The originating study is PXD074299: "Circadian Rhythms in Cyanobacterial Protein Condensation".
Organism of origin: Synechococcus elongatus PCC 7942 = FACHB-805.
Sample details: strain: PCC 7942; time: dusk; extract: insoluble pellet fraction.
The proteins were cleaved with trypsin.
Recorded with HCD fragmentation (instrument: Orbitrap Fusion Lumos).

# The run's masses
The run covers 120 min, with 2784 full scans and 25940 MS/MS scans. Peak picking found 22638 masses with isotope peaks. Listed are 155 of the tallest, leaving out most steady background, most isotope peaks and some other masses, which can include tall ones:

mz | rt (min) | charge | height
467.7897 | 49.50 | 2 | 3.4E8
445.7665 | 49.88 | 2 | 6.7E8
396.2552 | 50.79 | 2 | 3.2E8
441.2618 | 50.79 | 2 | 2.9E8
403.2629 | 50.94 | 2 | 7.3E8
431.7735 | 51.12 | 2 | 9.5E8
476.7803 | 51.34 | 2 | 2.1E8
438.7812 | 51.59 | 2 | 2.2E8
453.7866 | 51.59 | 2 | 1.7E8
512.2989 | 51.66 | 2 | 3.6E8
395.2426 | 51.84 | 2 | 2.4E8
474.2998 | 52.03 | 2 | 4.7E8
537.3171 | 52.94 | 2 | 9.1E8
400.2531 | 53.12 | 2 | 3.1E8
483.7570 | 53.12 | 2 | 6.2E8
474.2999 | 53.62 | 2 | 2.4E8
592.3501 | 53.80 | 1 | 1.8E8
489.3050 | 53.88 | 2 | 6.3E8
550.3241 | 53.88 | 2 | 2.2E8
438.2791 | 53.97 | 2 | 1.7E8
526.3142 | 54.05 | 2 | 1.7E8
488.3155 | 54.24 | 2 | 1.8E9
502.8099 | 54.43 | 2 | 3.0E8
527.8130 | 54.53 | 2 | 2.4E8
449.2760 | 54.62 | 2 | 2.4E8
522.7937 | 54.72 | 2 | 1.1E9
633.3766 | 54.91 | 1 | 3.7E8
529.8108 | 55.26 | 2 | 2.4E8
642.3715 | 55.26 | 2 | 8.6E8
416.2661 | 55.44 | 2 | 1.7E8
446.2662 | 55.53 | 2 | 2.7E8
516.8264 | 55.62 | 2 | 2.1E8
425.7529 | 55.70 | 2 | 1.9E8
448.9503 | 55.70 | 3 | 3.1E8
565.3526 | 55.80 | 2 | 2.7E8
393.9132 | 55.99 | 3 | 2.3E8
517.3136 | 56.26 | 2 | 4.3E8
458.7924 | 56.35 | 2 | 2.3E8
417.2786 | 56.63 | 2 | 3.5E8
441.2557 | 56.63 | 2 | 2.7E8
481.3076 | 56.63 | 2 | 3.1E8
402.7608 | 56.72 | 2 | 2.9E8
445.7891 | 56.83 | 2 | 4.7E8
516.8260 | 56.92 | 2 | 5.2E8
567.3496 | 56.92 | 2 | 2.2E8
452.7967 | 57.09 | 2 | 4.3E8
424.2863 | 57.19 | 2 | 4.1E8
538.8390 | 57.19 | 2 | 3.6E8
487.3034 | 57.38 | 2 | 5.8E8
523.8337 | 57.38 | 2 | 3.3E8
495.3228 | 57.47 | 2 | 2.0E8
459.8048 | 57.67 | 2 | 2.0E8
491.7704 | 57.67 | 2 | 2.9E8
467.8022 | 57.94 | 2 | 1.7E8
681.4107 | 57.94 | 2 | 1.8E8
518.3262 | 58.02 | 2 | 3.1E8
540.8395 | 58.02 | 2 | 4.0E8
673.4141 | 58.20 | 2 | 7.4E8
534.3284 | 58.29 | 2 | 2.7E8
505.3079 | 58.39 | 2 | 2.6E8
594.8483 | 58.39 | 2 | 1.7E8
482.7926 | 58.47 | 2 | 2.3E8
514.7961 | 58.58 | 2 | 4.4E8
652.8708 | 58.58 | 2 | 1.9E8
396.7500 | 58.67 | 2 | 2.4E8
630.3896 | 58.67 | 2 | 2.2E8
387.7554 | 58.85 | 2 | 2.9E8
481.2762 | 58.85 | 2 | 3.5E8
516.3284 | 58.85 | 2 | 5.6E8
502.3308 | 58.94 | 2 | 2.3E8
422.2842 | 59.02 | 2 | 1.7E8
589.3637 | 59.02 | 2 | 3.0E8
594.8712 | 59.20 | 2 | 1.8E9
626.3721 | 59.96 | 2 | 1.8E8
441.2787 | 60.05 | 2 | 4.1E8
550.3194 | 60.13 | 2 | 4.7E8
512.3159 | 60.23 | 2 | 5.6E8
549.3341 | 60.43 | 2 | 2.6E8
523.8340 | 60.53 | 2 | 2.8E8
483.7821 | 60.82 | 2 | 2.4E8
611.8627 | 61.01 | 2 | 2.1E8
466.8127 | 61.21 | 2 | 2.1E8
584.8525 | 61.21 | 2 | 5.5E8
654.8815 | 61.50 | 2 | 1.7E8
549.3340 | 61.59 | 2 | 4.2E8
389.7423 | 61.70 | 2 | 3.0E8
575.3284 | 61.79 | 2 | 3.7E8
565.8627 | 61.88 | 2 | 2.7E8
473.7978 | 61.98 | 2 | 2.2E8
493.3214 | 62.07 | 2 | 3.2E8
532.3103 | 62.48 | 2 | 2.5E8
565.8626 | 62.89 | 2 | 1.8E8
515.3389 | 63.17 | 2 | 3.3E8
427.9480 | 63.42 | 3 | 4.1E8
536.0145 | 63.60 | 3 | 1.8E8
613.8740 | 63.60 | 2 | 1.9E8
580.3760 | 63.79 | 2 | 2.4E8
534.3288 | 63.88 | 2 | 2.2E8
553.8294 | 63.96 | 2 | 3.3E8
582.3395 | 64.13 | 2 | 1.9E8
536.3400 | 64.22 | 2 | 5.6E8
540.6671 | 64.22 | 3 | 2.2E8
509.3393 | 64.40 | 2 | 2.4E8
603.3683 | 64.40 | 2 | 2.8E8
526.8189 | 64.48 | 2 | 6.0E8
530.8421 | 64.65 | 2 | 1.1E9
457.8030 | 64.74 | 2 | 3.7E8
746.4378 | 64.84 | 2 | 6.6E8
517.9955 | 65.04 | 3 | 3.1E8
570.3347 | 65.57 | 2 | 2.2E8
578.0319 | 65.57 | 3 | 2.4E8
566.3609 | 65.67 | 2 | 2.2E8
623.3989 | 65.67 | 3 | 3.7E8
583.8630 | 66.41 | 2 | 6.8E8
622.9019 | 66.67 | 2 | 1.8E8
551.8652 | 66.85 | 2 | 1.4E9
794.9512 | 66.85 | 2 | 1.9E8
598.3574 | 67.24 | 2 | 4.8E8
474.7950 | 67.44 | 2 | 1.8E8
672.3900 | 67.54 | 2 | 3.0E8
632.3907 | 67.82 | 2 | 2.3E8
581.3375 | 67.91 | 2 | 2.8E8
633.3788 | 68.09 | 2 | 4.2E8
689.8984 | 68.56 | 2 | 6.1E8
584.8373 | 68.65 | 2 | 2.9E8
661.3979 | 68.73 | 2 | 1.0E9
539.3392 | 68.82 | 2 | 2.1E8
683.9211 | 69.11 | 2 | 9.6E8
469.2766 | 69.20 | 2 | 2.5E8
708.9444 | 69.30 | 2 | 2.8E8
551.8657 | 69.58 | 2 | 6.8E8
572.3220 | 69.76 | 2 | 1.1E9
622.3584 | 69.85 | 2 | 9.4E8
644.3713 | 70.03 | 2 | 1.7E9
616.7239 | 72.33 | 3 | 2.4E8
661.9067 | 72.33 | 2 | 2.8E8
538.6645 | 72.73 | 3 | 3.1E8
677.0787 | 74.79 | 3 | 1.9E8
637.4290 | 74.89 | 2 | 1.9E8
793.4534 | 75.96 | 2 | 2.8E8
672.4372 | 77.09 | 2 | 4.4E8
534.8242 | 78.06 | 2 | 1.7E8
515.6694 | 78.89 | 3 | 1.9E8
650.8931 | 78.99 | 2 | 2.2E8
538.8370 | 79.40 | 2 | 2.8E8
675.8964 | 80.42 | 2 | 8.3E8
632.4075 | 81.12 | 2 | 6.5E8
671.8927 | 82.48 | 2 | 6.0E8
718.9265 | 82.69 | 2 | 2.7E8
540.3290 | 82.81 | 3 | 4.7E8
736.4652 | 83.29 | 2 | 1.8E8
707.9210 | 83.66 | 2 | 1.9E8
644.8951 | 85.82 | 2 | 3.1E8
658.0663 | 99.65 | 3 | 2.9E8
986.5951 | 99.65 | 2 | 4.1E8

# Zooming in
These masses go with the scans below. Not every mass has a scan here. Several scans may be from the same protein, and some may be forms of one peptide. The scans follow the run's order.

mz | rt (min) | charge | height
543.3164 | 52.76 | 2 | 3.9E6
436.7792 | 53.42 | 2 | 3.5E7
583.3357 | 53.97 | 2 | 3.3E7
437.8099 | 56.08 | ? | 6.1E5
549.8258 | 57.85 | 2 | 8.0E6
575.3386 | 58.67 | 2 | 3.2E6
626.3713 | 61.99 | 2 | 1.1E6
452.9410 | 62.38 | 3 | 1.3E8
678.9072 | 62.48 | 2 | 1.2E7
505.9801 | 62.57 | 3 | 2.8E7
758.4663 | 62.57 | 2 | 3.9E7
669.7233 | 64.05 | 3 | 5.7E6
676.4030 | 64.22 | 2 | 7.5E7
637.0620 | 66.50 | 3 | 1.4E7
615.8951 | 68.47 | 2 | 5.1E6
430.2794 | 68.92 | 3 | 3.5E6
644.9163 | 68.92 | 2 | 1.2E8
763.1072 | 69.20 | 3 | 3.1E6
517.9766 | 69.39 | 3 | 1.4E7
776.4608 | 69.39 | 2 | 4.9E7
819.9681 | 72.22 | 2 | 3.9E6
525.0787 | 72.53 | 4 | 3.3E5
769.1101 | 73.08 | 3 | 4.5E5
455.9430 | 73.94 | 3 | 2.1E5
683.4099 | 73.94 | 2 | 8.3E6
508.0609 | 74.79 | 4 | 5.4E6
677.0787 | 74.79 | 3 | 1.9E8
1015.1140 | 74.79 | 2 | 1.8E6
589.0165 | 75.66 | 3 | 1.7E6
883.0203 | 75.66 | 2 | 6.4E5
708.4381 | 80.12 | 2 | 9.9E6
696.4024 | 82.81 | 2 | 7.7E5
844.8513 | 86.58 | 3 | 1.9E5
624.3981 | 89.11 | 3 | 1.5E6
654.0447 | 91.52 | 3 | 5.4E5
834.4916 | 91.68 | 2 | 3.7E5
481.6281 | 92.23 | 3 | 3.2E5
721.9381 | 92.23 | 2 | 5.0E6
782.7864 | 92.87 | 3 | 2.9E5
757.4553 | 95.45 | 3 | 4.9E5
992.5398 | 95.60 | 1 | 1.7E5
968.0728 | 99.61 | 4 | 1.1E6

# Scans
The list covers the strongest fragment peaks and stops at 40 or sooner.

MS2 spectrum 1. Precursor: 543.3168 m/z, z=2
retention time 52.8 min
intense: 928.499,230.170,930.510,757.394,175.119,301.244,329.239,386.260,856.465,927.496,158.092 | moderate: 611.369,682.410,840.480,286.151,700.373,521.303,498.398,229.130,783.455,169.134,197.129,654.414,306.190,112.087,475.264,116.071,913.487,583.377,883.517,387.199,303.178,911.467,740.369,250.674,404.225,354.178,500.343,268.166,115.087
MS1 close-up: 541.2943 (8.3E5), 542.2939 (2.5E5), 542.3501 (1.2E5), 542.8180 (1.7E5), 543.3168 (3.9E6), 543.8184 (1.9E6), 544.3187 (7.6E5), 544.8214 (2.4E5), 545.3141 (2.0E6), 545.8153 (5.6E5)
Leading candidate: [TMT6plex]-VGPQATGAR
P(correct): 99%
Also possible: nothing close
Assignments:
  112.087 immonium R-17
  158.092 y1-17
  175.119 y1
  229.130 y2-17
  230.170 intact tag
  286.151 y3-17
  301.244 a1
  303.178 y3
  329.239 b1
  354.178 internal GPQA
  386.260 b2
  387.199 y4-17
  404.225 y4
  475.264 y5
  583.377 a4
  611.369 b4
  654.414 a5
  682.410 b5
  700.373 y7
  740.369 y8-17
  757.394 y8
  783.455 b6
  840.480 b7

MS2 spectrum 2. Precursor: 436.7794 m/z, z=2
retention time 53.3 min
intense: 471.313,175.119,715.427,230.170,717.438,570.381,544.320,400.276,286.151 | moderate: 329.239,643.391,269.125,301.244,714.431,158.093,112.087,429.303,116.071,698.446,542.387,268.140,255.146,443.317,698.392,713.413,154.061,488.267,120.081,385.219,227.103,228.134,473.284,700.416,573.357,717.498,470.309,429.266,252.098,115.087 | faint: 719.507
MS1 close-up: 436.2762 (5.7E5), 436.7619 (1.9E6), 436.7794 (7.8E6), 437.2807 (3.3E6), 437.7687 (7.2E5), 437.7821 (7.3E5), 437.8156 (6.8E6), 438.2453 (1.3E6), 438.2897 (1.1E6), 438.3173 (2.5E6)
Leading candidate: [TMT6plex]-AVGLAGR
P(correct): 85%
Also possible: [TMT6plex]-VAGLAGR - 10%
These differ by one swap of neighbours.
Assignments for the leading candidate:
  112.087 immonium R-17
  158.093 y1-17
  175.119 y1
  230.170 intact tag
  286.151 y3-17
  400.276 b2
  429.303 a3
  473.284 y5
  542.387 a4
  570.381 b4
  698.446 b6

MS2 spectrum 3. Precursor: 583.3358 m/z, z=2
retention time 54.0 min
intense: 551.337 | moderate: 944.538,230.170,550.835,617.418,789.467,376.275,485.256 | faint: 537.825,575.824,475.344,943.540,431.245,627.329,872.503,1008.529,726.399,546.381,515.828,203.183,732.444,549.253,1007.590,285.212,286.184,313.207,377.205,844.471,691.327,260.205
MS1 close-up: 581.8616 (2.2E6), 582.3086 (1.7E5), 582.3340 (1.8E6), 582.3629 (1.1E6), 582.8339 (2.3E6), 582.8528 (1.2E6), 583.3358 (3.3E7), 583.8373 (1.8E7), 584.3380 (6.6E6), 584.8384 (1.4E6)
Leading candidate: [TMT6plex]-M[Oxidation]GDAAVK[TMT6plex]
P(correct): 90%
Also possible: nothing close
Assignments:
  230.170 intact tag
  376.275 y1
  377.205 b1
  475.344 y2
  485.256 b3-64
  546.381 y3
  549.253 b3
  551.337 p-64^2+
  617.418 y4
  627.329 b5-64
  691.327 b5
  726.399 b6-64
  732.444 y5
  789.467 y6

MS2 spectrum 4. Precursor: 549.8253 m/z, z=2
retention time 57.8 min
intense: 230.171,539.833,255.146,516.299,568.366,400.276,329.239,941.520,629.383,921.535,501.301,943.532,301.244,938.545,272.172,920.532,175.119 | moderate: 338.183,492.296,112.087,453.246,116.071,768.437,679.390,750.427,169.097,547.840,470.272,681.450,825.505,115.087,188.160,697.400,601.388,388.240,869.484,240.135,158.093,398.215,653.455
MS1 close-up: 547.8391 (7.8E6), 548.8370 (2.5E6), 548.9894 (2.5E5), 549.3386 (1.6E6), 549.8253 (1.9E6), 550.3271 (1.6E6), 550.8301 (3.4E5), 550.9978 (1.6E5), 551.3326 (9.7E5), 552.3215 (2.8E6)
Leading candidate: [TMT6plex]-SAQIPTRP
P(correct): 90%
Also possible: nothing close
Assignments:
  112.087 immonium R-17
  116.071 y1
  230.171 intact tag
  255.146 y2-17
  272.172 y2
  388.240 b2
  453.246 y4-17
  470.272 y4
  492.296 b7^2+
  516.299 b3
  601.388 a4
  629.383 b4

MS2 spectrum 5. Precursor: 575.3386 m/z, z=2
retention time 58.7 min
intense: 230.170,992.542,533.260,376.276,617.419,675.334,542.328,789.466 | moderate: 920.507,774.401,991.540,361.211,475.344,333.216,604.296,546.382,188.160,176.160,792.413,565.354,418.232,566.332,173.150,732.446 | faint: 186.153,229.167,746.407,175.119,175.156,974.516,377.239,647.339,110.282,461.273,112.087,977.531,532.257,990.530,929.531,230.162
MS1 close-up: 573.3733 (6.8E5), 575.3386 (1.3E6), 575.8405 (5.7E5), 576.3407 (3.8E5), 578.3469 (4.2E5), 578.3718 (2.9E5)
Compared with scan 3, this peptide measures about 15.99 Da lighter. Recurring here: that scan's y1, y2, y3, y4, y5 and y6. Shifted by that mass: scan 3's b1 to 361.211, b3 to 533.260, b5 to 675.334.
Leading candidate: [TMT6plex]-MGDAAVK[TMT6plex]
P(correct): 99%
Also possible: nothing close
Assignments:
  230.170 intact tag
  333.216 a1
  361.211 b1
  376.276 y1
  418.232 b2
  475.344 y2
  533.260 b3
  546.382 y3
  566.332 p-18^2+
  604.296 b4
  617.419 y4
  647.339 a5
  675.334 b5
  732.446 y5
  746.407 a6
  774.401 b6
  789.466 y6

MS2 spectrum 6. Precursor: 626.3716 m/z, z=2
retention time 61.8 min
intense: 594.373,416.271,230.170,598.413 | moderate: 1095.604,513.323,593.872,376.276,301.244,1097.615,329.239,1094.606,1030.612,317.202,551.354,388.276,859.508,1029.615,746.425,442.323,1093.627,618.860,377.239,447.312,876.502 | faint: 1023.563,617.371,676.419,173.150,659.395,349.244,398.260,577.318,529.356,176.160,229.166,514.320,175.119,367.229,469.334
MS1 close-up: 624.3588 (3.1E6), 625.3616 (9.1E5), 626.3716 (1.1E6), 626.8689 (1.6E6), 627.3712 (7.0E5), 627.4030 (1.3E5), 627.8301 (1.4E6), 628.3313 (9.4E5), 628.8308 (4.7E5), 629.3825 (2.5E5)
Leading candidate: [TMT6plex]-VLSM[Oxidation]EAK[TMT6plex]
P(correct): 90%
Also possible: nothing close
Assignments:
  230.170 intact tag
  301.244 a1
  329.239 b1
  376.276 y1
  442.323 b2
  447.312 y2
  529.356 b3
  594.373 p-64^2+
  617.371 p-18^2+
  659.395 y4-64
  746.425 y5-64
  859.508 y6-64

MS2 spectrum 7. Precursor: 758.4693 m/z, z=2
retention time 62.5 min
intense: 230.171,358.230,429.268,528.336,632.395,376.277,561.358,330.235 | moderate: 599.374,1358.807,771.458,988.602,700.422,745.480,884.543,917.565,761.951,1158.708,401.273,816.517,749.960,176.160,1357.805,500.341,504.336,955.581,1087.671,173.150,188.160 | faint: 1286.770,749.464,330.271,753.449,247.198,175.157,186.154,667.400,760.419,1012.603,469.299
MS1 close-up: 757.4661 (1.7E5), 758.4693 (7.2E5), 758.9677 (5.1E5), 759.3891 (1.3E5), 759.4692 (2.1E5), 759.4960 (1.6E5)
Leading candidate: [TMT6plex]-QAVATAIAGQK[TMT6plex]
P(correct): 99%
Also possible: nothing close
Assignments:
  230.171 intact tag
  330.235 a1
  358.230 b1
  376.277 y1
  401.273 a2
  429.268 b2
  500.341 a3
  504.336 y2
  528.336 b3
  561.358 y3
  599.374 b4
  632.395 y4
  700.422 b5
  745.480 y5
  749.464 p-18^2+
  749.960 p-17^2+
  753.449 b6-18
  771.458 b6
  816.517 y6
  884.543 b7
  917.565 y7
  955.581 b8
  988.602 y8
  1012.603 b9
  1087.671 y9
  1158.708 y10

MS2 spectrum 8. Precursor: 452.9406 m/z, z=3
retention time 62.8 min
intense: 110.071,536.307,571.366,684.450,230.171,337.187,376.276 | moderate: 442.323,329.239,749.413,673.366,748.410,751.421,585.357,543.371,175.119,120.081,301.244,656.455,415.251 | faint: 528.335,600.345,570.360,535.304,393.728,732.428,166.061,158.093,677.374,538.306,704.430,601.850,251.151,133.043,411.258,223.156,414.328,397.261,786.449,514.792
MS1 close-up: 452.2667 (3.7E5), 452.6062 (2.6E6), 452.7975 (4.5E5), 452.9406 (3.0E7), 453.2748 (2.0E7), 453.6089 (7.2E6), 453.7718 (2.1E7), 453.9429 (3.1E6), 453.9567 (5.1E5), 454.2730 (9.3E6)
Leading candidate: [TMT6plex]-VIELHC[Carbamidomethyl]K[TMT6plex]
P(correct): 99%
Also possible: nothing close
Assignments:
  110.071 immonium H
  133.043 immonium C(cam)
  223.156 internal LH-28
  230.171 intact tag
  251.151 internal LH
  301.244 a1
  329.239 b1
  337.187 y3^2+
  376.276 y1
  393.728 y4^2+
  411.258 b5^2+
  414.328 a2
  442.323 b2
  514.792 y6^2+
  536.307 y2
  543.371 a3
  571.366 b3
  656.455 a4
  673.366 y3
  684.450 b4
  786.449 y4

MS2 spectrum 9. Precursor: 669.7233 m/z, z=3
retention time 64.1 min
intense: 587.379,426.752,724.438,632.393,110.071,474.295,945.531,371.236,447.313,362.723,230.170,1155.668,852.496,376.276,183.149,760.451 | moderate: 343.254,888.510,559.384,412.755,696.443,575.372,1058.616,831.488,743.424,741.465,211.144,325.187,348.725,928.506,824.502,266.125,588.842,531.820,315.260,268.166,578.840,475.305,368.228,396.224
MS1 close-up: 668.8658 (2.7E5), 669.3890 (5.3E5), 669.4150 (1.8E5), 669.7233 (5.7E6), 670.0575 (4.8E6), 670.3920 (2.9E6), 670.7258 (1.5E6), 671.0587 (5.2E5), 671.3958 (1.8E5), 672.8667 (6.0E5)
Leading candidate: [TMT6plex]-IMIHQPLGGAQGQAK[TMT6plex]
P(correct): 99%
Also possible: nothing close
Assignments:
  110.071 immonium H
  183.149 internal PL-28
  211.144 internal PL
  230.170 intact tag
  266.125 internal HQ
  268.166 internal PLG
  315.260 a1
  325.187 internal PLGG
  343.254 b1
  362.723 b4^2+
  376.276 y1
  396.224 internal QPLG
  426.752 b5^2+
  447.313 y2
  474.295 b2
  475.305 b2 iso1
  531.820 b7^2+
  559.384 a3
  575.372 y3
  587.379 b3
  588.842 b9^2+
  632.393 y4
  696.443 a4
  724.438 b4
  743.424 y5-17
  760.451 y5
  824.502 a5
  831.488 y6
  852.496 b5
  888.510 y7
  928.506 y8-17
  945.531 y8
  1058.616 y9
  1155.668 y10

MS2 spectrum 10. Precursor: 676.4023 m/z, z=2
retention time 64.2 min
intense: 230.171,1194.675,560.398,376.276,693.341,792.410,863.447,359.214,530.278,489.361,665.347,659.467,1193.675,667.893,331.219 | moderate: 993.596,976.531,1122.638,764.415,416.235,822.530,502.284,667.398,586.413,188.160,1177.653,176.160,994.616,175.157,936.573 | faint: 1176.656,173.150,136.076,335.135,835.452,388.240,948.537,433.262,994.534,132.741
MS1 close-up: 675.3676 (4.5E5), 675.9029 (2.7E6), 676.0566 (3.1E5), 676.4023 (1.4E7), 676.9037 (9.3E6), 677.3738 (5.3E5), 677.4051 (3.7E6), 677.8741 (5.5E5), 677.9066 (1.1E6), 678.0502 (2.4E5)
Leading candidate: [TMT6plex]-EGNYVALK[TMT6plex]
P(correct): 99%
Also possible: nothing close
Assignments:
  136.076 immonium Y
  230.171 intact tag
  331.219 a1
  335.135 internal GNY
  359.214 b1
  376.276 y1
  388.240 a2
  416.235 b2
  489.361 y2
  502.284 a3
  530.278 b3
  560.398 y3
  659.467 y4
  665.347 a4
  667.398 p-18^2+
  667.893 p-17^2+
  693.341 b4
  764.415 a5
  792.410 b5
  822.530 y5
  835.452 a6
  863.447 b6
  936.573 y6
  948.537 a7
  976.531 b7
  993.596 y7
  994.616 y7 iso1

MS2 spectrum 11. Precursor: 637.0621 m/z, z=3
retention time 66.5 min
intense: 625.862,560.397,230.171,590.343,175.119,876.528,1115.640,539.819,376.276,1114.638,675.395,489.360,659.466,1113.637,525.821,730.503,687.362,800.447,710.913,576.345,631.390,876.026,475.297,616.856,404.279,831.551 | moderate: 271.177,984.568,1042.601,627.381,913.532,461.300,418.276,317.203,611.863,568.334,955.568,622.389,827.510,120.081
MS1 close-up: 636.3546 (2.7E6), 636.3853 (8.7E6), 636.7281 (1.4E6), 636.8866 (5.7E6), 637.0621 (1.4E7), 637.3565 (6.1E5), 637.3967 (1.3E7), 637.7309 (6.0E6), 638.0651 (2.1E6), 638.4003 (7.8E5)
Leading candidate: [TMT6plex]-K[TMT6plex]TFNETAVALK[TMT6plex]
P(correct): 99%
Also possible: nothing close
Assignments:
  120.081 immonium F
  230.171 intact tag
  376.276 y1
  418.276 b3^2+
  475.297 b4^2+
  489.360 y2
  539.819 b5^2+
  560.397 y3
  590.343 b6^2+
  616.856 b7-18^2+
  625.862 b7^2+
  631.390 p-17^3+
  659.466 y4
  675.395 b8^2+
  710.913 b9^2+
  730.503 y5
  831.551 y6
Likely interfering peptide: [TMT6plex]-SQGGQLLALR, 2+, precursor 636.38. Ions: y1 175.119, b5 687.362, b6 800.447, y8 827.510, b7 913.532, y9 955.568, b8 984.568

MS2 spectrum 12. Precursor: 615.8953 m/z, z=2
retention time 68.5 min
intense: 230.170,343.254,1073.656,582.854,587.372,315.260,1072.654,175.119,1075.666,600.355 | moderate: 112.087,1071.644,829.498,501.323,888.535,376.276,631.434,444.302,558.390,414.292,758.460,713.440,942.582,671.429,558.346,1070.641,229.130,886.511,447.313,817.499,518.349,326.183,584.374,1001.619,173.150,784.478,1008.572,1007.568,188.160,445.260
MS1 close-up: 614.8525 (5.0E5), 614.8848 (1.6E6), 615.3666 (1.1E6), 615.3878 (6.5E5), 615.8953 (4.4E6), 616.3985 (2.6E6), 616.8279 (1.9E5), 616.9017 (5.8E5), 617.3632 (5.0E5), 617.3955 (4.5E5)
Leading candidate: [TMT6plex]-LAAN[Deamidated]LAAK[TMT6plex]
P(correct): 98%
Also possible: nothing close
Assignments:
  230.170 intact tag
  315.260 a1
  343.254 b1
  376.276 y1
  414.292 b2
  447.313 y2
  501.323 y3-17
  518.349 y3
  600.355 b4
  631.434 y4
  713.440 b5
  784.478 b6
  817.499 y6
  888.535 y7

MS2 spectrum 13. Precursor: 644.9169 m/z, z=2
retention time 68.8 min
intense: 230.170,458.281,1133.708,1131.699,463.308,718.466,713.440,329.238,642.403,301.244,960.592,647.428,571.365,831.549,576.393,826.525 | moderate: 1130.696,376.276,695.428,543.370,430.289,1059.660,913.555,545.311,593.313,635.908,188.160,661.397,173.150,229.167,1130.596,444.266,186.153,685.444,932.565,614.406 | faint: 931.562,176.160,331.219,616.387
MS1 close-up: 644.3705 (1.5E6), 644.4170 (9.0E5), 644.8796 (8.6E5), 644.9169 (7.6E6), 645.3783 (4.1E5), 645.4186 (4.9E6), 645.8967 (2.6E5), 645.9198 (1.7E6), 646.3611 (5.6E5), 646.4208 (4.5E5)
Leading candidate: [TMT6plex]-VEIAAISK[TMT6plex]
P(correct): 99%
Also possible: nothing close
Assignments:
  230.170 intact tag
  301.244 a1
  329.238 b1
  376.276 y1
  430.289 a2
  458.281 b2
  463.308 y2
  543.370 a3
  571.365 b3
  576.393 y3
  614.406 a4
  635.908 p-18^2+
  642.403 b4
  647.428 y4
  685.444 a5
  695.428 b5-18
  713.440 b5
  718.466 y5
  826.525 b6
  831.549 y6
  913.555 b7
  960.592 y7

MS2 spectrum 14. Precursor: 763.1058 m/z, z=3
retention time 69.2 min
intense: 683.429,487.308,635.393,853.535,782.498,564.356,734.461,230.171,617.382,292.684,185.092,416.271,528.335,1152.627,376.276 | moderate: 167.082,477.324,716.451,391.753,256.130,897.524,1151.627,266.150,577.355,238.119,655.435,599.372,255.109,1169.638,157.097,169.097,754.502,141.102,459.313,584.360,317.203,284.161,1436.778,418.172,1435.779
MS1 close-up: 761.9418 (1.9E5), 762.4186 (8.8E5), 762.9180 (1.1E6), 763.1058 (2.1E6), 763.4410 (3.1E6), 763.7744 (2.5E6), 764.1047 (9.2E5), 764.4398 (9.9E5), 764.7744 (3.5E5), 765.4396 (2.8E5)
Leading candidate: [TMT6plex]-SVAPVVAPS[Dehydrated]VGTNYVASTK[TMT6plex]
P(correct): 50%
Also possible: [TMT6plex]-SVAPVVAPSVGT[Dehydrated]NYVASTK[TMT6plex] - 35%
Too few site-determining ions to place the modification firmly.
Assignments for the leading candidate:
  141.102 internal AP-28
  157.097 internal VG
  167.082 internal PS[Dehydrated]
  169.097 internal AP
  230.171 intact tag
  238.119 internal APS[Dehydrated]
  266.150 internal PS[Dehydrated]V
  317.203 b1
  376.276 y1
  416.271 b2
  459.313 a3
  477.324 y2
  487.308 b3
  564.356 y3
  584.360 b4
  617.382 y4-18
  635.393 y4
  655.435 a5
  683.429 b5
  716.451 y5-18
  734.461 y5
  754.502 a6
  782.498 b6
  853.535 b7
  897.524 y6
  1151.627 y9-18
  1169.638 y9

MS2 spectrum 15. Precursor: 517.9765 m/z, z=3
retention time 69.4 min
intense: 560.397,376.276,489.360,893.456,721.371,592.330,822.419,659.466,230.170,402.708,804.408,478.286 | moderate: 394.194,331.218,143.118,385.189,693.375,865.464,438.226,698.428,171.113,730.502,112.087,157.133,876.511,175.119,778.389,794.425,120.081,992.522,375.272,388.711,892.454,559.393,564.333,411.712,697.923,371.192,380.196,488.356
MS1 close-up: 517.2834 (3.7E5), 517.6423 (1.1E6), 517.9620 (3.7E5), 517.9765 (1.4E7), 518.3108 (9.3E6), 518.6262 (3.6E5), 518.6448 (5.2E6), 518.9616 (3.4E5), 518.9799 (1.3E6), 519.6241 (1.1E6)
Against scan 11, this peptide measures about 357.26 Da lighter. Recurring here: scan 11's y1, y2, y3, y4 and y5.
Leading candidate: [TMT6plex]-TFNETAVALK[TMT6plex]
P(correct): 99%
Also possible: nothing close
Assignments:
  120.081 immonium F
  143.118 internal AV-28
  171.113 internal AV
  230.170 intact tag
  331.218 b1
  376.276 y1
  478.286 b2
  489.360 y2
  560.397 y3
  564.333 a3
  592.330 b3
  659.466 y4
  693.375 a4
  721.371 b4
  730.502 y5
  794.425 a5
  804.408 b5-18
  822.419 b5
  865.464 a6
  893.456 b6
  992.522 b7

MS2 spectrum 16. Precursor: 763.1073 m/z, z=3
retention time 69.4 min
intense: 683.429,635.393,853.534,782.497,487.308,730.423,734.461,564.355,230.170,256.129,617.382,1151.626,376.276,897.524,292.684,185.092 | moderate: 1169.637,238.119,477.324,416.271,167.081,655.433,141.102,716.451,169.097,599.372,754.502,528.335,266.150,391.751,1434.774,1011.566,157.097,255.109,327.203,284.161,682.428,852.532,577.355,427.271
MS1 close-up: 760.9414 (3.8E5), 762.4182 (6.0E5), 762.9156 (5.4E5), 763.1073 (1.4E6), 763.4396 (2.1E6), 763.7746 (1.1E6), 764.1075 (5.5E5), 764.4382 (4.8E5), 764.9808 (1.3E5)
Leading candidate: no peptide assigned

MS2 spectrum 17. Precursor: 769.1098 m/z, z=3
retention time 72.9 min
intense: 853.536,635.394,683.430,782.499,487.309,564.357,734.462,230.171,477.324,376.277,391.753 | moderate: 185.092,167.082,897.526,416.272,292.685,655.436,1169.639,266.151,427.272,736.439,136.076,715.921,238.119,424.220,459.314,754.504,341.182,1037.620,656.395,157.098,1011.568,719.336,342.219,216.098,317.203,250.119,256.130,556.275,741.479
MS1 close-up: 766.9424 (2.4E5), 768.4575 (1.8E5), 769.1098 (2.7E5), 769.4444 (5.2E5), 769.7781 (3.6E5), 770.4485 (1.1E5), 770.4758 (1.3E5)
Leading candidate: [TMT6plex]-SVAPVVAPSVGTNYVASTK[TMT6plex]
P(correct): 99%
Also possible: nothing close
Assignments:
  136.076 immonium Y
  157.098 internal VG
  167.082 internal PS-18
  185.092 internal PS
  216.098 internal TN
  230.171 intact tag
  238.119 internal APS-18
  256.130 internal APS
  317.203 b1
  341.182 internal PSVG
  376.277 y1
  416.272 b2
  459.314 a3
  477.324 y2
  487.309 b3
  556.275 internal PSVGTN
  564.357 y3
  635.394 y4
  655.436 a5
  683.430 b5
  734.462 y5
  754.504 a6
  782.499 b6
  853.536 b7
  897.526 y6
  1011.568 y7
  1037.620 b9
  1169.639 y9

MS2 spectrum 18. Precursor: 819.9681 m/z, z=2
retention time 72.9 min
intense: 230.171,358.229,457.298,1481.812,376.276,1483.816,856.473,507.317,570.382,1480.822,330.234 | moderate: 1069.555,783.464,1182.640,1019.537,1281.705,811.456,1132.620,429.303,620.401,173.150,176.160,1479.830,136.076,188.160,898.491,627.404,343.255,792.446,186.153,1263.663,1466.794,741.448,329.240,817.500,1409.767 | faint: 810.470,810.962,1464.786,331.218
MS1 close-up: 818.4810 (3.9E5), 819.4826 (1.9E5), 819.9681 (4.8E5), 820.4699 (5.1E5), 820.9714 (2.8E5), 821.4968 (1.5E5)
Leading candidate: [TMT6plex]-QVLGNDYIMK[TMT6plex]
P(correct): 99%
Also possible: nothing close
Assignments:
  136.076 immonium Y
  230.171 intact tag
  330.234 a1
  358.229 b1
  376.276 y1
  429.303 a2
  457.298 b2
  507.317 y2
  570.382 b3
  620.401 y3
  627.404 b4
  741.448 b5
  783.464 y4
  810.962 p-18^2+
  811.456 p-17^2+
  856.473 b6
  898.491 y5
  1019.537 b7
  1069.555 y7
  1132.620 b8
  1182.640 y8
  1263.663 b9
  1281.705 y9

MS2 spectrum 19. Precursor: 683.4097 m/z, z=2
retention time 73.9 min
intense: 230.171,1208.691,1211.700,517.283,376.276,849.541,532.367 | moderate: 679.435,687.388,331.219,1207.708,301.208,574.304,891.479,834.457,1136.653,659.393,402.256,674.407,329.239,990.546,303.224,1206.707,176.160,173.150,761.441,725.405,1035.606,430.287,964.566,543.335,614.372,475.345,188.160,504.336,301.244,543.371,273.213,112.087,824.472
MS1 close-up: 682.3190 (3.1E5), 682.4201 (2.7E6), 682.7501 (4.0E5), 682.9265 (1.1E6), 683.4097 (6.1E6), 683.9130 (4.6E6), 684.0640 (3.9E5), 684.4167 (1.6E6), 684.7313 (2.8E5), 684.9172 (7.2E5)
Leading candidate: [TMT6plex]-TADGLFGVK[TMT6plex]
P(correct): 99%
Also possible: nothing close
Assignments:
  230.171 intact tag
  303.224 a1
  331.219 b1
  376.276 y1
  402.256 b2
  475.345 y2
  517.283 b3
  532.367 y3
  574.304 b4
  659.393 a5
  674.407 p-18^2+
  679.435 y4
  687.388 b5
  834.457 b6
  849.541 y6
  891.479 b7
  964.566 y7
  990.546 b8
  1035.606 y8

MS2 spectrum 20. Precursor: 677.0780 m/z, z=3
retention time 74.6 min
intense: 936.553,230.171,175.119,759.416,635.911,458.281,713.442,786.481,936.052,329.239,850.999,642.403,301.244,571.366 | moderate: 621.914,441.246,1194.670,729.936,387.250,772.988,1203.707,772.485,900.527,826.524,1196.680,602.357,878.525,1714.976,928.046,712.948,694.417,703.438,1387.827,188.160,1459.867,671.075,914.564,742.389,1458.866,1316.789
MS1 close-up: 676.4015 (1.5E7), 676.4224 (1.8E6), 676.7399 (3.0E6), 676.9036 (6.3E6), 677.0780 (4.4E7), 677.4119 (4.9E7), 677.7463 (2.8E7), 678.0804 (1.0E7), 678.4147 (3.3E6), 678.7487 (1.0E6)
Compared with scan 13, the neutral mass is about 740.39 Da heavier. Recurring here: that scan's b1, b2, b3, b4, b5 and b6. Shifted by that mass: scan 13's y2 to 1203.707 (y9 here), y3 to 1316.789 (y10 here), y4 to 1387.827 (y11 here), y5 to 1458.866 (y12 here).
Leading candidate: [TMT6plex]-VEIAAISK[TMT6plex]PGFPSVR
P(correct): 99%
Also possible: nothing close
Assignments:
  175.119 y1
  230.171 intact tag
  301.244 a1
  329.239 b1
  441.246 y4-17
  458.281 b2
  571.366 b3
  602.357 y9^2+
  635.911 b8^2+
  642.403 b4
  671.075 p-18^3+
  694.417 y11^2+
  712.948 b10^2+
  713.442 b5
  729.936 y12^2+
  742.389 y7-17
  759.416 y7
  786.481 b11^2+
  826.524 b6
  850.999 y14^2+
  878.525 b13^2+
  1203.707 y9
  1316.789 y10
  1387.827 y11
  1458.866 y12
  1459.867 y12 iso1

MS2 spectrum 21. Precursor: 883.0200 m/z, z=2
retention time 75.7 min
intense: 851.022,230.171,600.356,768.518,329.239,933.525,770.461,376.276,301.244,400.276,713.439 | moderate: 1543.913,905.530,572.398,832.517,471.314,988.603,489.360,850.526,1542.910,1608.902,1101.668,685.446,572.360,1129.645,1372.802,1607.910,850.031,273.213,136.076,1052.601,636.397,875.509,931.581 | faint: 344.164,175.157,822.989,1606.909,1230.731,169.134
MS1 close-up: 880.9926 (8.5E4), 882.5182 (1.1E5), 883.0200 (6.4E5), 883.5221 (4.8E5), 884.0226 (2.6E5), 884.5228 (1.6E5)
Leading candidate: [TMT6plex]-VAAEIGYPVM[Oxidation]IK[TMT6plex]
P(correct): 99%
Also possible: nothing close
Assignments:
  136.076 immonium Y
  230.171 intact tag
  301.244 a1
  329.239 b1
  344.164 internal PVM[Oxidation]
  376.276 y1
  400.276 b2
  471.314 b3
  489.360 y2
  572.360 a4
  572.398 y3-64
  600.356 b4
  636.397 y3
  685.446 a5
  713.439 b5
  768.518 y5-64
  770.461 b6
  832.517 y5
  851.022 p-64^2+
  905.530 a7
  931.581 y6-64
  933.525 b7
  988.603 y7-64
  1052.601 y7
  1129.645 b9
  1230.731 y9-64
  1372.802 y11-64

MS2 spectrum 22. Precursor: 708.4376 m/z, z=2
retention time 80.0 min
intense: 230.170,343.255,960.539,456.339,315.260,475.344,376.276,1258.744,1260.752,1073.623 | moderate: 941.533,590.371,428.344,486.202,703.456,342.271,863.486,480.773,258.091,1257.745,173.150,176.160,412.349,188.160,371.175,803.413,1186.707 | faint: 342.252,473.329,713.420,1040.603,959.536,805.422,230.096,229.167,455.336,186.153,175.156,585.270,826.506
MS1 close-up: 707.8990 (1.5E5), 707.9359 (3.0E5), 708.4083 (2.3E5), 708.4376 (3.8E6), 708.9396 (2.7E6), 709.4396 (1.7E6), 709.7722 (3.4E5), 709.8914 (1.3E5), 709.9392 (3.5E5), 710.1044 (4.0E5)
Leading candidate: [TMT6plex]-ILPC[Carbamidomethyl]LDVK[TMT6plex]
P(correct): 99%
Also possible: nothing close
Assignments:
  230.096 internal PC[Carbamidomethyl]-28
  230.170 intact tag
  258.091 internal PC[Carbamidomethyl]
  315.260 a1
  343.255 b1
  371.175 internal LPC[Carbamidomethyl]
  376.276 y1
  428.344 a2
  456.339 b2
  475.344 y2
  480.773 y6^2+
  486.202 internal PC[Carbamidomethyl]LD
  585.270 internal PC[Carbamidomethyl]LDV
  590.371 y3
  703.456 y4
  713.420 b4
  826.506 b5
  863.486 y5
  941.533 b6
  960.539 y6
  1040.603 b7
  1073.623 y7

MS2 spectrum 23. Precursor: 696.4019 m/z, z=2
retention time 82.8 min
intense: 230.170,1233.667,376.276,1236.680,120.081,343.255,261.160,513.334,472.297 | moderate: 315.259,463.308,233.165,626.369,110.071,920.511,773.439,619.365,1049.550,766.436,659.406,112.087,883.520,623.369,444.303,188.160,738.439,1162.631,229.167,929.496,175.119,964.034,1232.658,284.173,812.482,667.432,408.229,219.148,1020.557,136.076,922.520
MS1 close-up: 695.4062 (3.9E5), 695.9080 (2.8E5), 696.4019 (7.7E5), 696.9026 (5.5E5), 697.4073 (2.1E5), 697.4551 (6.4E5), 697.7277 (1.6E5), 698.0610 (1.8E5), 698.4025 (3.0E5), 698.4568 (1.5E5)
Leading candidate: [TMT6plex]-LEFFYSK[TMT6plex]
P(correct): 99%
Also possible: nothing close
Assignments:
  120.081 immonium F
  136.076 immonium Y
  230.170 intact tag
  315.259 a1
  343.255 b1
  376.276 y1
  444.303 a2
  463.308 y2
  472.297 b2
  619.365 b3
  626.369 y3
  738.439 a4
  766.436 b4
  773.439 y4
  920.511 y5
  929.496 b5
  1049.550 y6

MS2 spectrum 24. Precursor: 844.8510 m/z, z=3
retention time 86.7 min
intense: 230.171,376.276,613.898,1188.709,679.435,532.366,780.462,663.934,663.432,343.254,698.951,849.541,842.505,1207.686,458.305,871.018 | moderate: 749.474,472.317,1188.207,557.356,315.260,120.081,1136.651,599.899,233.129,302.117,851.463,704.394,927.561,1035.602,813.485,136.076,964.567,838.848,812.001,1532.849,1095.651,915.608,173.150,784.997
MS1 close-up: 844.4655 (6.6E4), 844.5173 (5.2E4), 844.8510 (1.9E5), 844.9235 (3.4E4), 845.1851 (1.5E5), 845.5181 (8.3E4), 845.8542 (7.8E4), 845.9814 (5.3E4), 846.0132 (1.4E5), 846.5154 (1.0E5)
Compared with scan 19, this peptide measures about 1166.73 Da heavier. Shared peaks include that scan's y1, y3, y4, y6, y7 and y8.
Leading candidate: [TMT6plex]-IGASK[TMT6plex]PTLVATADGLFGVK[TMT6plex]
P(correct): 99%
Also possible: nothing close
Assignments:
  120.081 immonium F
  230.171 intact tag
  315.260 a1
  343.254 b1
  376.276 y1
  458.305 b5^2+
  532.366 y3
  557.356 b7^2+
  613.898 b8^2+
  663.432 b9^2+
  663.934 b9^2+ iso1
  679.435 y4
  698.951 b10^2+
  749.474 b11^2+
  784.997 b12^2+
  838.848 p-18^3+
  842.505 b13^2+
  849.541 y6
  871.018 b14^2+
  915.608 b5
  927.561 b15^2+
  964.567 y7
  1035.602 y8
  1095.651 y18^2+
  1136.651 y9
  1207.686 y10

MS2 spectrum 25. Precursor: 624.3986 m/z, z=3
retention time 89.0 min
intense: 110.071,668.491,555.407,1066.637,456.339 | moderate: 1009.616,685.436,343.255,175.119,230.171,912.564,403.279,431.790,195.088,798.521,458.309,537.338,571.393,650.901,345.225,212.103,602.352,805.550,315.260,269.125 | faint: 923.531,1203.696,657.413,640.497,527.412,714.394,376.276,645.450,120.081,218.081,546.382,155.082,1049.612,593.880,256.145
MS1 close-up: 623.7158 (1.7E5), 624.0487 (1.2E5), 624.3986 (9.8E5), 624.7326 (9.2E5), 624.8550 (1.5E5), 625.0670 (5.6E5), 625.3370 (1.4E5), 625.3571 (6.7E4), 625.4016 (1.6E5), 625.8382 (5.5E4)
Leading candidate: [TMT6plex]-ILVLHGPNLNLLGLR
P(correct): 99%
Also possible: nothing close
Assignments:
  110.071 immonium H
  155.082 internal GP
  175.119 y1
  195.088 internal HG
  212.103 internal PN
  230.171 intact tag
  269.125 internal GPN
  315.260 a1
  343.255 b1
  345.225 y3
  403.279 b5^2+
  431.790 b6^2+
  456.339 b2
  458.309 y4
  527.412 a3
  537.338 b8^2+
  555.407 b3
  571.393 y5
  593.880 b9^2+
  602.352 y11^2+
  640.497 a4
  650.901 b10^2+
  668.491 b4
  685.436 y6
  798.521 y7
  805.550 b5
  912.564 y8
  1009.616 y9
  1049.612 y10-17
  1066.637 y10
  1203.696 y11

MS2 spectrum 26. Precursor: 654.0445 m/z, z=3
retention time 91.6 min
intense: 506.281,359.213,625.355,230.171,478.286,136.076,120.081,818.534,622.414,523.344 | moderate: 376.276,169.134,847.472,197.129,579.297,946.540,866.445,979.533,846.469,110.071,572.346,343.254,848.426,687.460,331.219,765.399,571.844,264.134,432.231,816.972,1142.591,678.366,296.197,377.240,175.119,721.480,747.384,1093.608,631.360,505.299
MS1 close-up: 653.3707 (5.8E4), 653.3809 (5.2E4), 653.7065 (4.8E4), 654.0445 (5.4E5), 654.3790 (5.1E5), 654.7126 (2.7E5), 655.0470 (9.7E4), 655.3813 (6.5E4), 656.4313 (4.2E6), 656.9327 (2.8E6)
Leading candidate: [TMT6plex]-SDFVSTLYPVVFK[TMT6plex]
P(correct): 99%
Also possible: nothing close
Assignments:
  120.081 immonium F
  136.076 immonium Y
  230.171 intact tag
  296.197 internal PVV
  376.276 y1
  432.231 b2
  523.344 y2
  579.297 b3
  622.414 y3
  678.366 b4
  721.480 y4
  747.384 b5-18
  765.399 b5
  818.534 y5
  866.445 b6
  979.533 b7
  1142.591 b8

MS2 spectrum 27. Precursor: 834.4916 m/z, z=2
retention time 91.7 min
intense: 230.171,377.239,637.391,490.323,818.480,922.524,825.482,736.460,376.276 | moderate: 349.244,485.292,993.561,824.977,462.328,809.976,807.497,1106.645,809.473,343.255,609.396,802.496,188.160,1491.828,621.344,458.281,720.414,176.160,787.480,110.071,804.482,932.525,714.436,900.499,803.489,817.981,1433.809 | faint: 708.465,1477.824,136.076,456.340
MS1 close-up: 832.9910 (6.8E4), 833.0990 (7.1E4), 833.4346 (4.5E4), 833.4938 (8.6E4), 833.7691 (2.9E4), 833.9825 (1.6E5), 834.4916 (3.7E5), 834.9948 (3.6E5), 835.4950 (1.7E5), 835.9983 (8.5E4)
Leading candidate: no reliable match

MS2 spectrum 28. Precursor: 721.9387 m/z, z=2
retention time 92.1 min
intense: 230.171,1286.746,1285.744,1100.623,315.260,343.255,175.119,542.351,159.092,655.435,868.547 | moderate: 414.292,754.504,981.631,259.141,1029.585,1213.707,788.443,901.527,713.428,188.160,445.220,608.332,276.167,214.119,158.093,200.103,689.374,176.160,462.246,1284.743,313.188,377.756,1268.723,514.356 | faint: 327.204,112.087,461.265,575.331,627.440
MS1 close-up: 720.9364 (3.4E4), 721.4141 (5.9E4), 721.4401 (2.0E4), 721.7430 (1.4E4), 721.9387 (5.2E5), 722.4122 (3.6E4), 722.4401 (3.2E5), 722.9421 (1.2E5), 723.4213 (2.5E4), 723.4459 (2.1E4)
Leading candidate: [TMT6plex]-IAQIVNLWTR
P(correct): 99%
Also possible: nothing close
Assignments:
  112.087 immonium R-17
  158.093 y1-17
  159.092 immonium W
  175.119 y1
  200.103 internal AQ
  214.119 internal VN
  230.171 intact tag
  259.141 y2-17
  276.167 y2
  313.188 internal AQI
  315.260 a1
  327.204 internal IVN
  343.255 b1
  414.292 b2
  445.220 y3-17
  462.246 y3
  514.356 a3
  542.351 b3
  575.331 y4
  627.440 a4
  655.435 b4
  689.374 y5
  713.428 p-17^2+
  754.504 b5
  788.443 y6
  868.547 b6
  901.527 y7
  981.631 b7
  1029.585 y8
  1100.623 y9

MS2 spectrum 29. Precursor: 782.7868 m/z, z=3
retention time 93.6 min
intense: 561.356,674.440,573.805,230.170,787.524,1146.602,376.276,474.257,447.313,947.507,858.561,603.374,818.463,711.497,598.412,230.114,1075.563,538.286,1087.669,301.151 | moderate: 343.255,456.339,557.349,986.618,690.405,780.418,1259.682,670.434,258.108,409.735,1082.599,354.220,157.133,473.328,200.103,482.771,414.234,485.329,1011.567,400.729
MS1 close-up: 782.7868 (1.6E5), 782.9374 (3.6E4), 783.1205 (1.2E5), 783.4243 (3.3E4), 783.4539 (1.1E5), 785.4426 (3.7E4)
Leading candidate: [TMT6plex]-LLM[Oxidation]SQEQAITQAILNAK[TMT6plex]
P(correct): 99%
Also possible: nothing close
Assignments:
  200.103 internal QA
  230.114 internal TQ
  230.170 intact tag
  258.108 internal QE
  301.151 internal TQA
  343.255 b1
  376.276 y1
  414.234 internal QAIT
  447.313 y2
  456.339 b2
  561.356 y3
  603.374 b3
  674.440 y4
  690.405 b4
  787.524 y5
  818.463 b5
  858.561 y6
  947.507 b6
  986.618 y7
  1011.567 b7-64
  1075.563 b7
  1082.599 b8-64
  1087.669 y8
  1146.602 b8
  1259.682 b9

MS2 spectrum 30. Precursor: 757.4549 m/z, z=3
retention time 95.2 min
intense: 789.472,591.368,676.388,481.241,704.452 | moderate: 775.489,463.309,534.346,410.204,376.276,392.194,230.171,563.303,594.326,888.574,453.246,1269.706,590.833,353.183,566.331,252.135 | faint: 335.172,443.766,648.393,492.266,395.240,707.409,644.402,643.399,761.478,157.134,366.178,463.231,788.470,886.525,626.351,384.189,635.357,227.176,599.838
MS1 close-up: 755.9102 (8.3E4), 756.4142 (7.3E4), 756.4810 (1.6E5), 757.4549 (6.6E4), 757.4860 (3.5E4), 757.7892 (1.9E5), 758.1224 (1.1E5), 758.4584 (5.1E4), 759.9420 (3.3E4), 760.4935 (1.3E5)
Leading candidate: [TMT6plex]-FDAILPPGTGAILAIGASK[TMT6plex]
P(correct): 99%
Also possible: nothing close
Assignments:
  227.176 internal IL
  230.171 intact tag
  252.135 internal PPG
  353.183 internal PPGT
  376.276 y1
  384.189 internal PGTGA
  410.204 internal PPGTG
  463.309 y2
  481.241 internal PPGTGA
  492.266 b2
  534.346 y3
  563.303 b3
  591.368 y4
  644.402 y12^2+
  648.393 a4
  676.388 b4
  704.452 y5
  761.478 a5
  775.489 y6
  789.472 b5
  886.525 b6
  888.574 y7
  1269.706 b11

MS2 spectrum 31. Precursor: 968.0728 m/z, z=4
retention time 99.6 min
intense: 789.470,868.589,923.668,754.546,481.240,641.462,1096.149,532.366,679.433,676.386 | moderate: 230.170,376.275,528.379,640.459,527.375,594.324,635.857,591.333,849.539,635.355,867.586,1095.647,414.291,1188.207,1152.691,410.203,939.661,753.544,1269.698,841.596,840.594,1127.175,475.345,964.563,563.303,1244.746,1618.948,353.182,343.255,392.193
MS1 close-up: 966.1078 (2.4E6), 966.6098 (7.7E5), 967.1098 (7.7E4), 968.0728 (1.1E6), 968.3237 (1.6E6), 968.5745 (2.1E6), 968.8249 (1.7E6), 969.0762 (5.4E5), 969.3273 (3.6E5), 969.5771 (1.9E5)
Against scan 24, the neutral mass is about 1336.73 Da heavier. Shared peaks include that scan's y1, y3, y4, y6, y7 and y18^2+.
Leading candidate: [TMT6plex]-FDAILPPGTGAILAIGASK[TMT6plex]PTLVATADGLFGVK[TMT6plex]
P(correct): 90%
Also possible: nothing close
Assignments:
  230.170 intact tag
  353.182 internal PPGT
  376.275 y1
  410.203 internal PPGTG
  475.345 y2
  481.240 internal PPGTGA
  532.366 y3
  563.303 b3
  676.386 b4
  679.433 y4
  789.470 b5
  849.539 y6
  964.563 y7
  1095.647 y18^2+
  1096.149 y18^2+ iso1
  1269.698 b11

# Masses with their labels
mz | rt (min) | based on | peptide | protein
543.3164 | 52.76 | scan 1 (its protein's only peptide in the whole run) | [TMT6plex]-VGPQATGAR | Iron-regulated ABC transporter membrane component SufB (Q31MF4) (rests on one peptide)
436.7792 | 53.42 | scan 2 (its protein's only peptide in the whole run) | [TMT6plex]-AVGLAGR | Transglutaminase-like (Q31PF5) (rests on one peptide)
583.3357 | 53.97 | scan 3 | [TMT6plex]-M[Oxidation]GDAAVK[TMT6plex] | accC
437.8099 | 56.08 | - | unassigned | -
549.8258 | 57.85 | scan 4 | [TMT6plex]-SAQIPTRP | hisF
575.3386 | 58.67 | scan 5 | [TMT6plex]-MGDAAVK[TMT6plex] | accC
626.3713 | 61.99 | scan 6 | [TMT6plex]-VLSM[Oxidation]EAK[TMT6plex] | Membrane-associated 30 kD protein-like (Q31Q43)
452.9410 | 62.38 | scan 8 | [TMT6plex]-VIELHC[Carbamidomethyl]K[TMT6plex] | Phycobilisome rod linker polypeptide (Q31PD9)
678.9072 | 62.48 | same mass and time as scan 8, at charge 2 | [TMT6plex]-VIELHC[Carbamidomethyl]K[TMT6plex] | Phycobilisome rod linker polypeptide (Q31PD9)
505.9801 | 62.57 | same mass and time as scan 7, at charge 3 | [TMT6plex]-QAVATAIAGQK[TMT6plex] | Membrane-associated 30 kD protein-like (Q31Q43)
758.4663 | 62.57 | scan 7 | [TMT6plex]-QAVATAIAGQK[TMT6plex] | Membrane-associated 30 kD protein-like (Q31Q43)
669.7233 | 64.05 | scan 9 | [TMT6plex]-IMIHQPLGGAQGQAK[TMT6plex] | clpP1
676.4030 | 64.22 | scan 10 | [TMT6plex]-EGNYVALK[TMT6plex] | rplB
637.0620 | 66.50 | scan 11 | [TMT6plex]-K[TMT6plex]TFNETAVALK[TMT6plex] | Membrane-associated 30 kD protein-like (Q31Q43)
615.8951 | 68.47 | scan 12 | [TMT6plex]-LAAN[Deamidated]LAAK[TMT6plex] | Phycobilisome rod linker polypeptide (Q31PD9)
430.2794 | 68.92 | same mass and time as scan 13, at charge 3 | [TMT6plex]-VEIAAISK[TMT6plex] | Phycobilisome rod linker polypeptide (Q31PD9)
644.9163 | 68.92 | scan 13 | [TMT6plex]-VEIAAISK[TMT6plex] | Phycobilisome rod linker polypeptide (Q31PD9)
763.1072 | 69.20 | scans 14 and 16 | [TMT6plex]-SVAPVVAPS[Dehydrated]VGTNYVASTK[TMT6plex] (site uncertain) | Phycobilisome rod linker polypeptide (Q31PD9)
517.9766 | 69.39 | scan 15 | [TMT6plex]-TFNETAVALK[TMT6plex] | Membrane-associated 30 kD protein-like (Q31Q43)
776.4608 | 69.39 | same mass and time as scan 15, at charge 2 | [TMT6plex]-TFNETAVALK[TMT6plex] | Membrane-associated 30 kD protein-like (Q31Q43)
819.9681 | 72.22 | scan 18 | [TMT6plex]-QVLGNDYIMK[TMT6plex] | Phycobilisome rod linker polypeptide (Q31PD9)
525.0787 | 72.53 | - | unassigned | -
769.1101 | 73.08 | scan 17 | [TMT6plex]-SVAPVVAPSVGTNYVASTK[TMT6plex] | Phycobilisome rod linker polypeptide (Q31PD9)
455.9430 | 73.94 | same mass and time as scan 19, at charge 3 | [TMT6plex]-TADGLFGVK[TMT6plex] | Dihydrolipoamide acetyltransferase component of pyruvate dehydrogenase complex (Q31PC1)
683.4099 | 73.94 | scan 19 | [TMT6plex]-TADGLFGVK[TMT6plex] | Dihydrolipoamide acetyltransferase component of pyruvate dehydrogenase complex (Q31PC1)
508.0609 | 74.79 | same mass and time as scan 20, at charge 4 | [TMT6plex]-VEIAAISK[TMT6plex]PGFPSVR | Phycobilisome rod linker polypeptide (Q31PD9)
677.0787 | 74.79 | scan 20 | [TMT6plex]-VEIAAISK[TMT6plex]PGFPSVR | Phycobilisome rod linker polypeptide (Q31PD9)
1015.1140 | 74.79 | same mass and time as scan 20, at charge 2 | [TMT6plex]-VEIAAISK[TMT6plex]PGFPSVR | Phycobilisome rod linker polypeptide (Q31PD9)
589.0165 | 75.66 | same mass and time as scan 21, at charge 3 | [TMT6plex]-VAAEIGYPVM[Oxidation]IK[TMT6plex] | accC
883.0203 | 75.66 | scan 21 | [TMT6plex]-VAAEIGYPVM[Oxidation]IK[TMT6plex] | accC
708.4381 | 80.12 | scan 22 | [TMT6plex]-ILPC[Carbamidomethyl]LDVK[TMT6plex] | hisF
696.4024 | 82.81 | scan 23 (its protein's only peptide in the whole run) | [TMT6plex]-LEFFYSK[TMT6plex] | Penicillin-binding protein 1A (Q31LN9) (rests on one peptide)
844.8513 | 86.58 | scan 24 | [TMT6plex]-IGASK[TMT6plex]PTLVATADGLFGVK[TMT6plex] | Dihydrolipoamide acetyltransferase component of pyruvate dehydrogenase complex (Q31PC1)
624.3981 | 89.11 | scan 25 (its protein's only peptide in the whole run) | [TMT6plex]-ILVLHGPNLNLLGLR | aroQ (rests on one peptide)
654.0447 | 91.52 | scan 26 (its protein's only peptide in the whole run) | [TMT6plex]-SDFVSTLYPVVFK[TMT6plex] | Probable soluble lytic transglycosylase (Q31LA8) (rests on one peptide)
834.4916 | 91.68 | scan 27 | unassigned | -
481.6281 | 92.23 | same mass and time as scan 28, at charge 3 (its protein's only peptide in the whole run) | [TMT6plex]-IAQIVNLWTR | Uncharacterized protein (Q31QB4) (rests on one peptide)
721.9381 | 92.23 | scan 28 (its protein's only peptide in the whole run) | [TMT6plex]-IAQIVNLWTR | Uncharacterized protein (Q31QB4) (rests on one peptide)
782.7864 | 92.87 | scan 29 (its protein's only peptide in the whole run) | [TMT6plex]-LLM[Oxidation]SQEQAITQAILNAK[TMT6plex] | HNH nuclease domain-containing protein (Q31KT2) (rests on one peptide)
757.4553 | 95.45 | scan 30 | [TMT6plex]-FDAILPPGTGAILAIGASK[TMT6plex] | Dihydrolipoamide acetyltransferase component of pyruvate dehydrogenase complex (Q31PC1)
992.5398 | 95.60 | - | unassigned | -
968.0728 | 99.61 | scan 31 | [TMT6plex]-FDAILPPGTGAILAIGASK[TMT6plex]PTLVATADGLFGVK[TMT6plex] | Dihydrolipoamide acetyltransferase component of pyruvate dehydrogenase complex (Q31PC1)

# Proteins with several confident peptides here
- Scans 3, 5 and 21: 2 peptides of Biotin carboxylase (accC, Q54755). These scans cover residues 148-159 and 256-262 of its 453 residues.
- Scans 4 and 22: 2 peptides of Imidazole glycerol phosphate synthase subunit HisF (hisF, Q5N0H4). These scans cover residues 6-13 and 248-255 of its 255 residues.
- Scans 6, 7, 11 and 15: 4 peptides of Membrane-associated 30 kD protein-like (Synpcc7942_0794, Q31Q43). These scans cover residues 45-55, 95-105 and 175-181 of its 257 residues.
- Scans 8, 12, 13, 14, 17, 18 and 20: 6 peptides of Phycobilisome rod linker polypeptide (Synpcc7942_1050, Q31PD9). These scans cover residues 42-51, 95-101, 190-216 and 240-254 of its 289 residues.
- Scans 19, 24, 30 and 31: 4 peptides of Dihydrolipoamide acetyltransferase component of pyruvate dehydrogenase complex (Synpcc7942_1068, Q31PC1). These scans cover residues 360-392 of its 431 residues.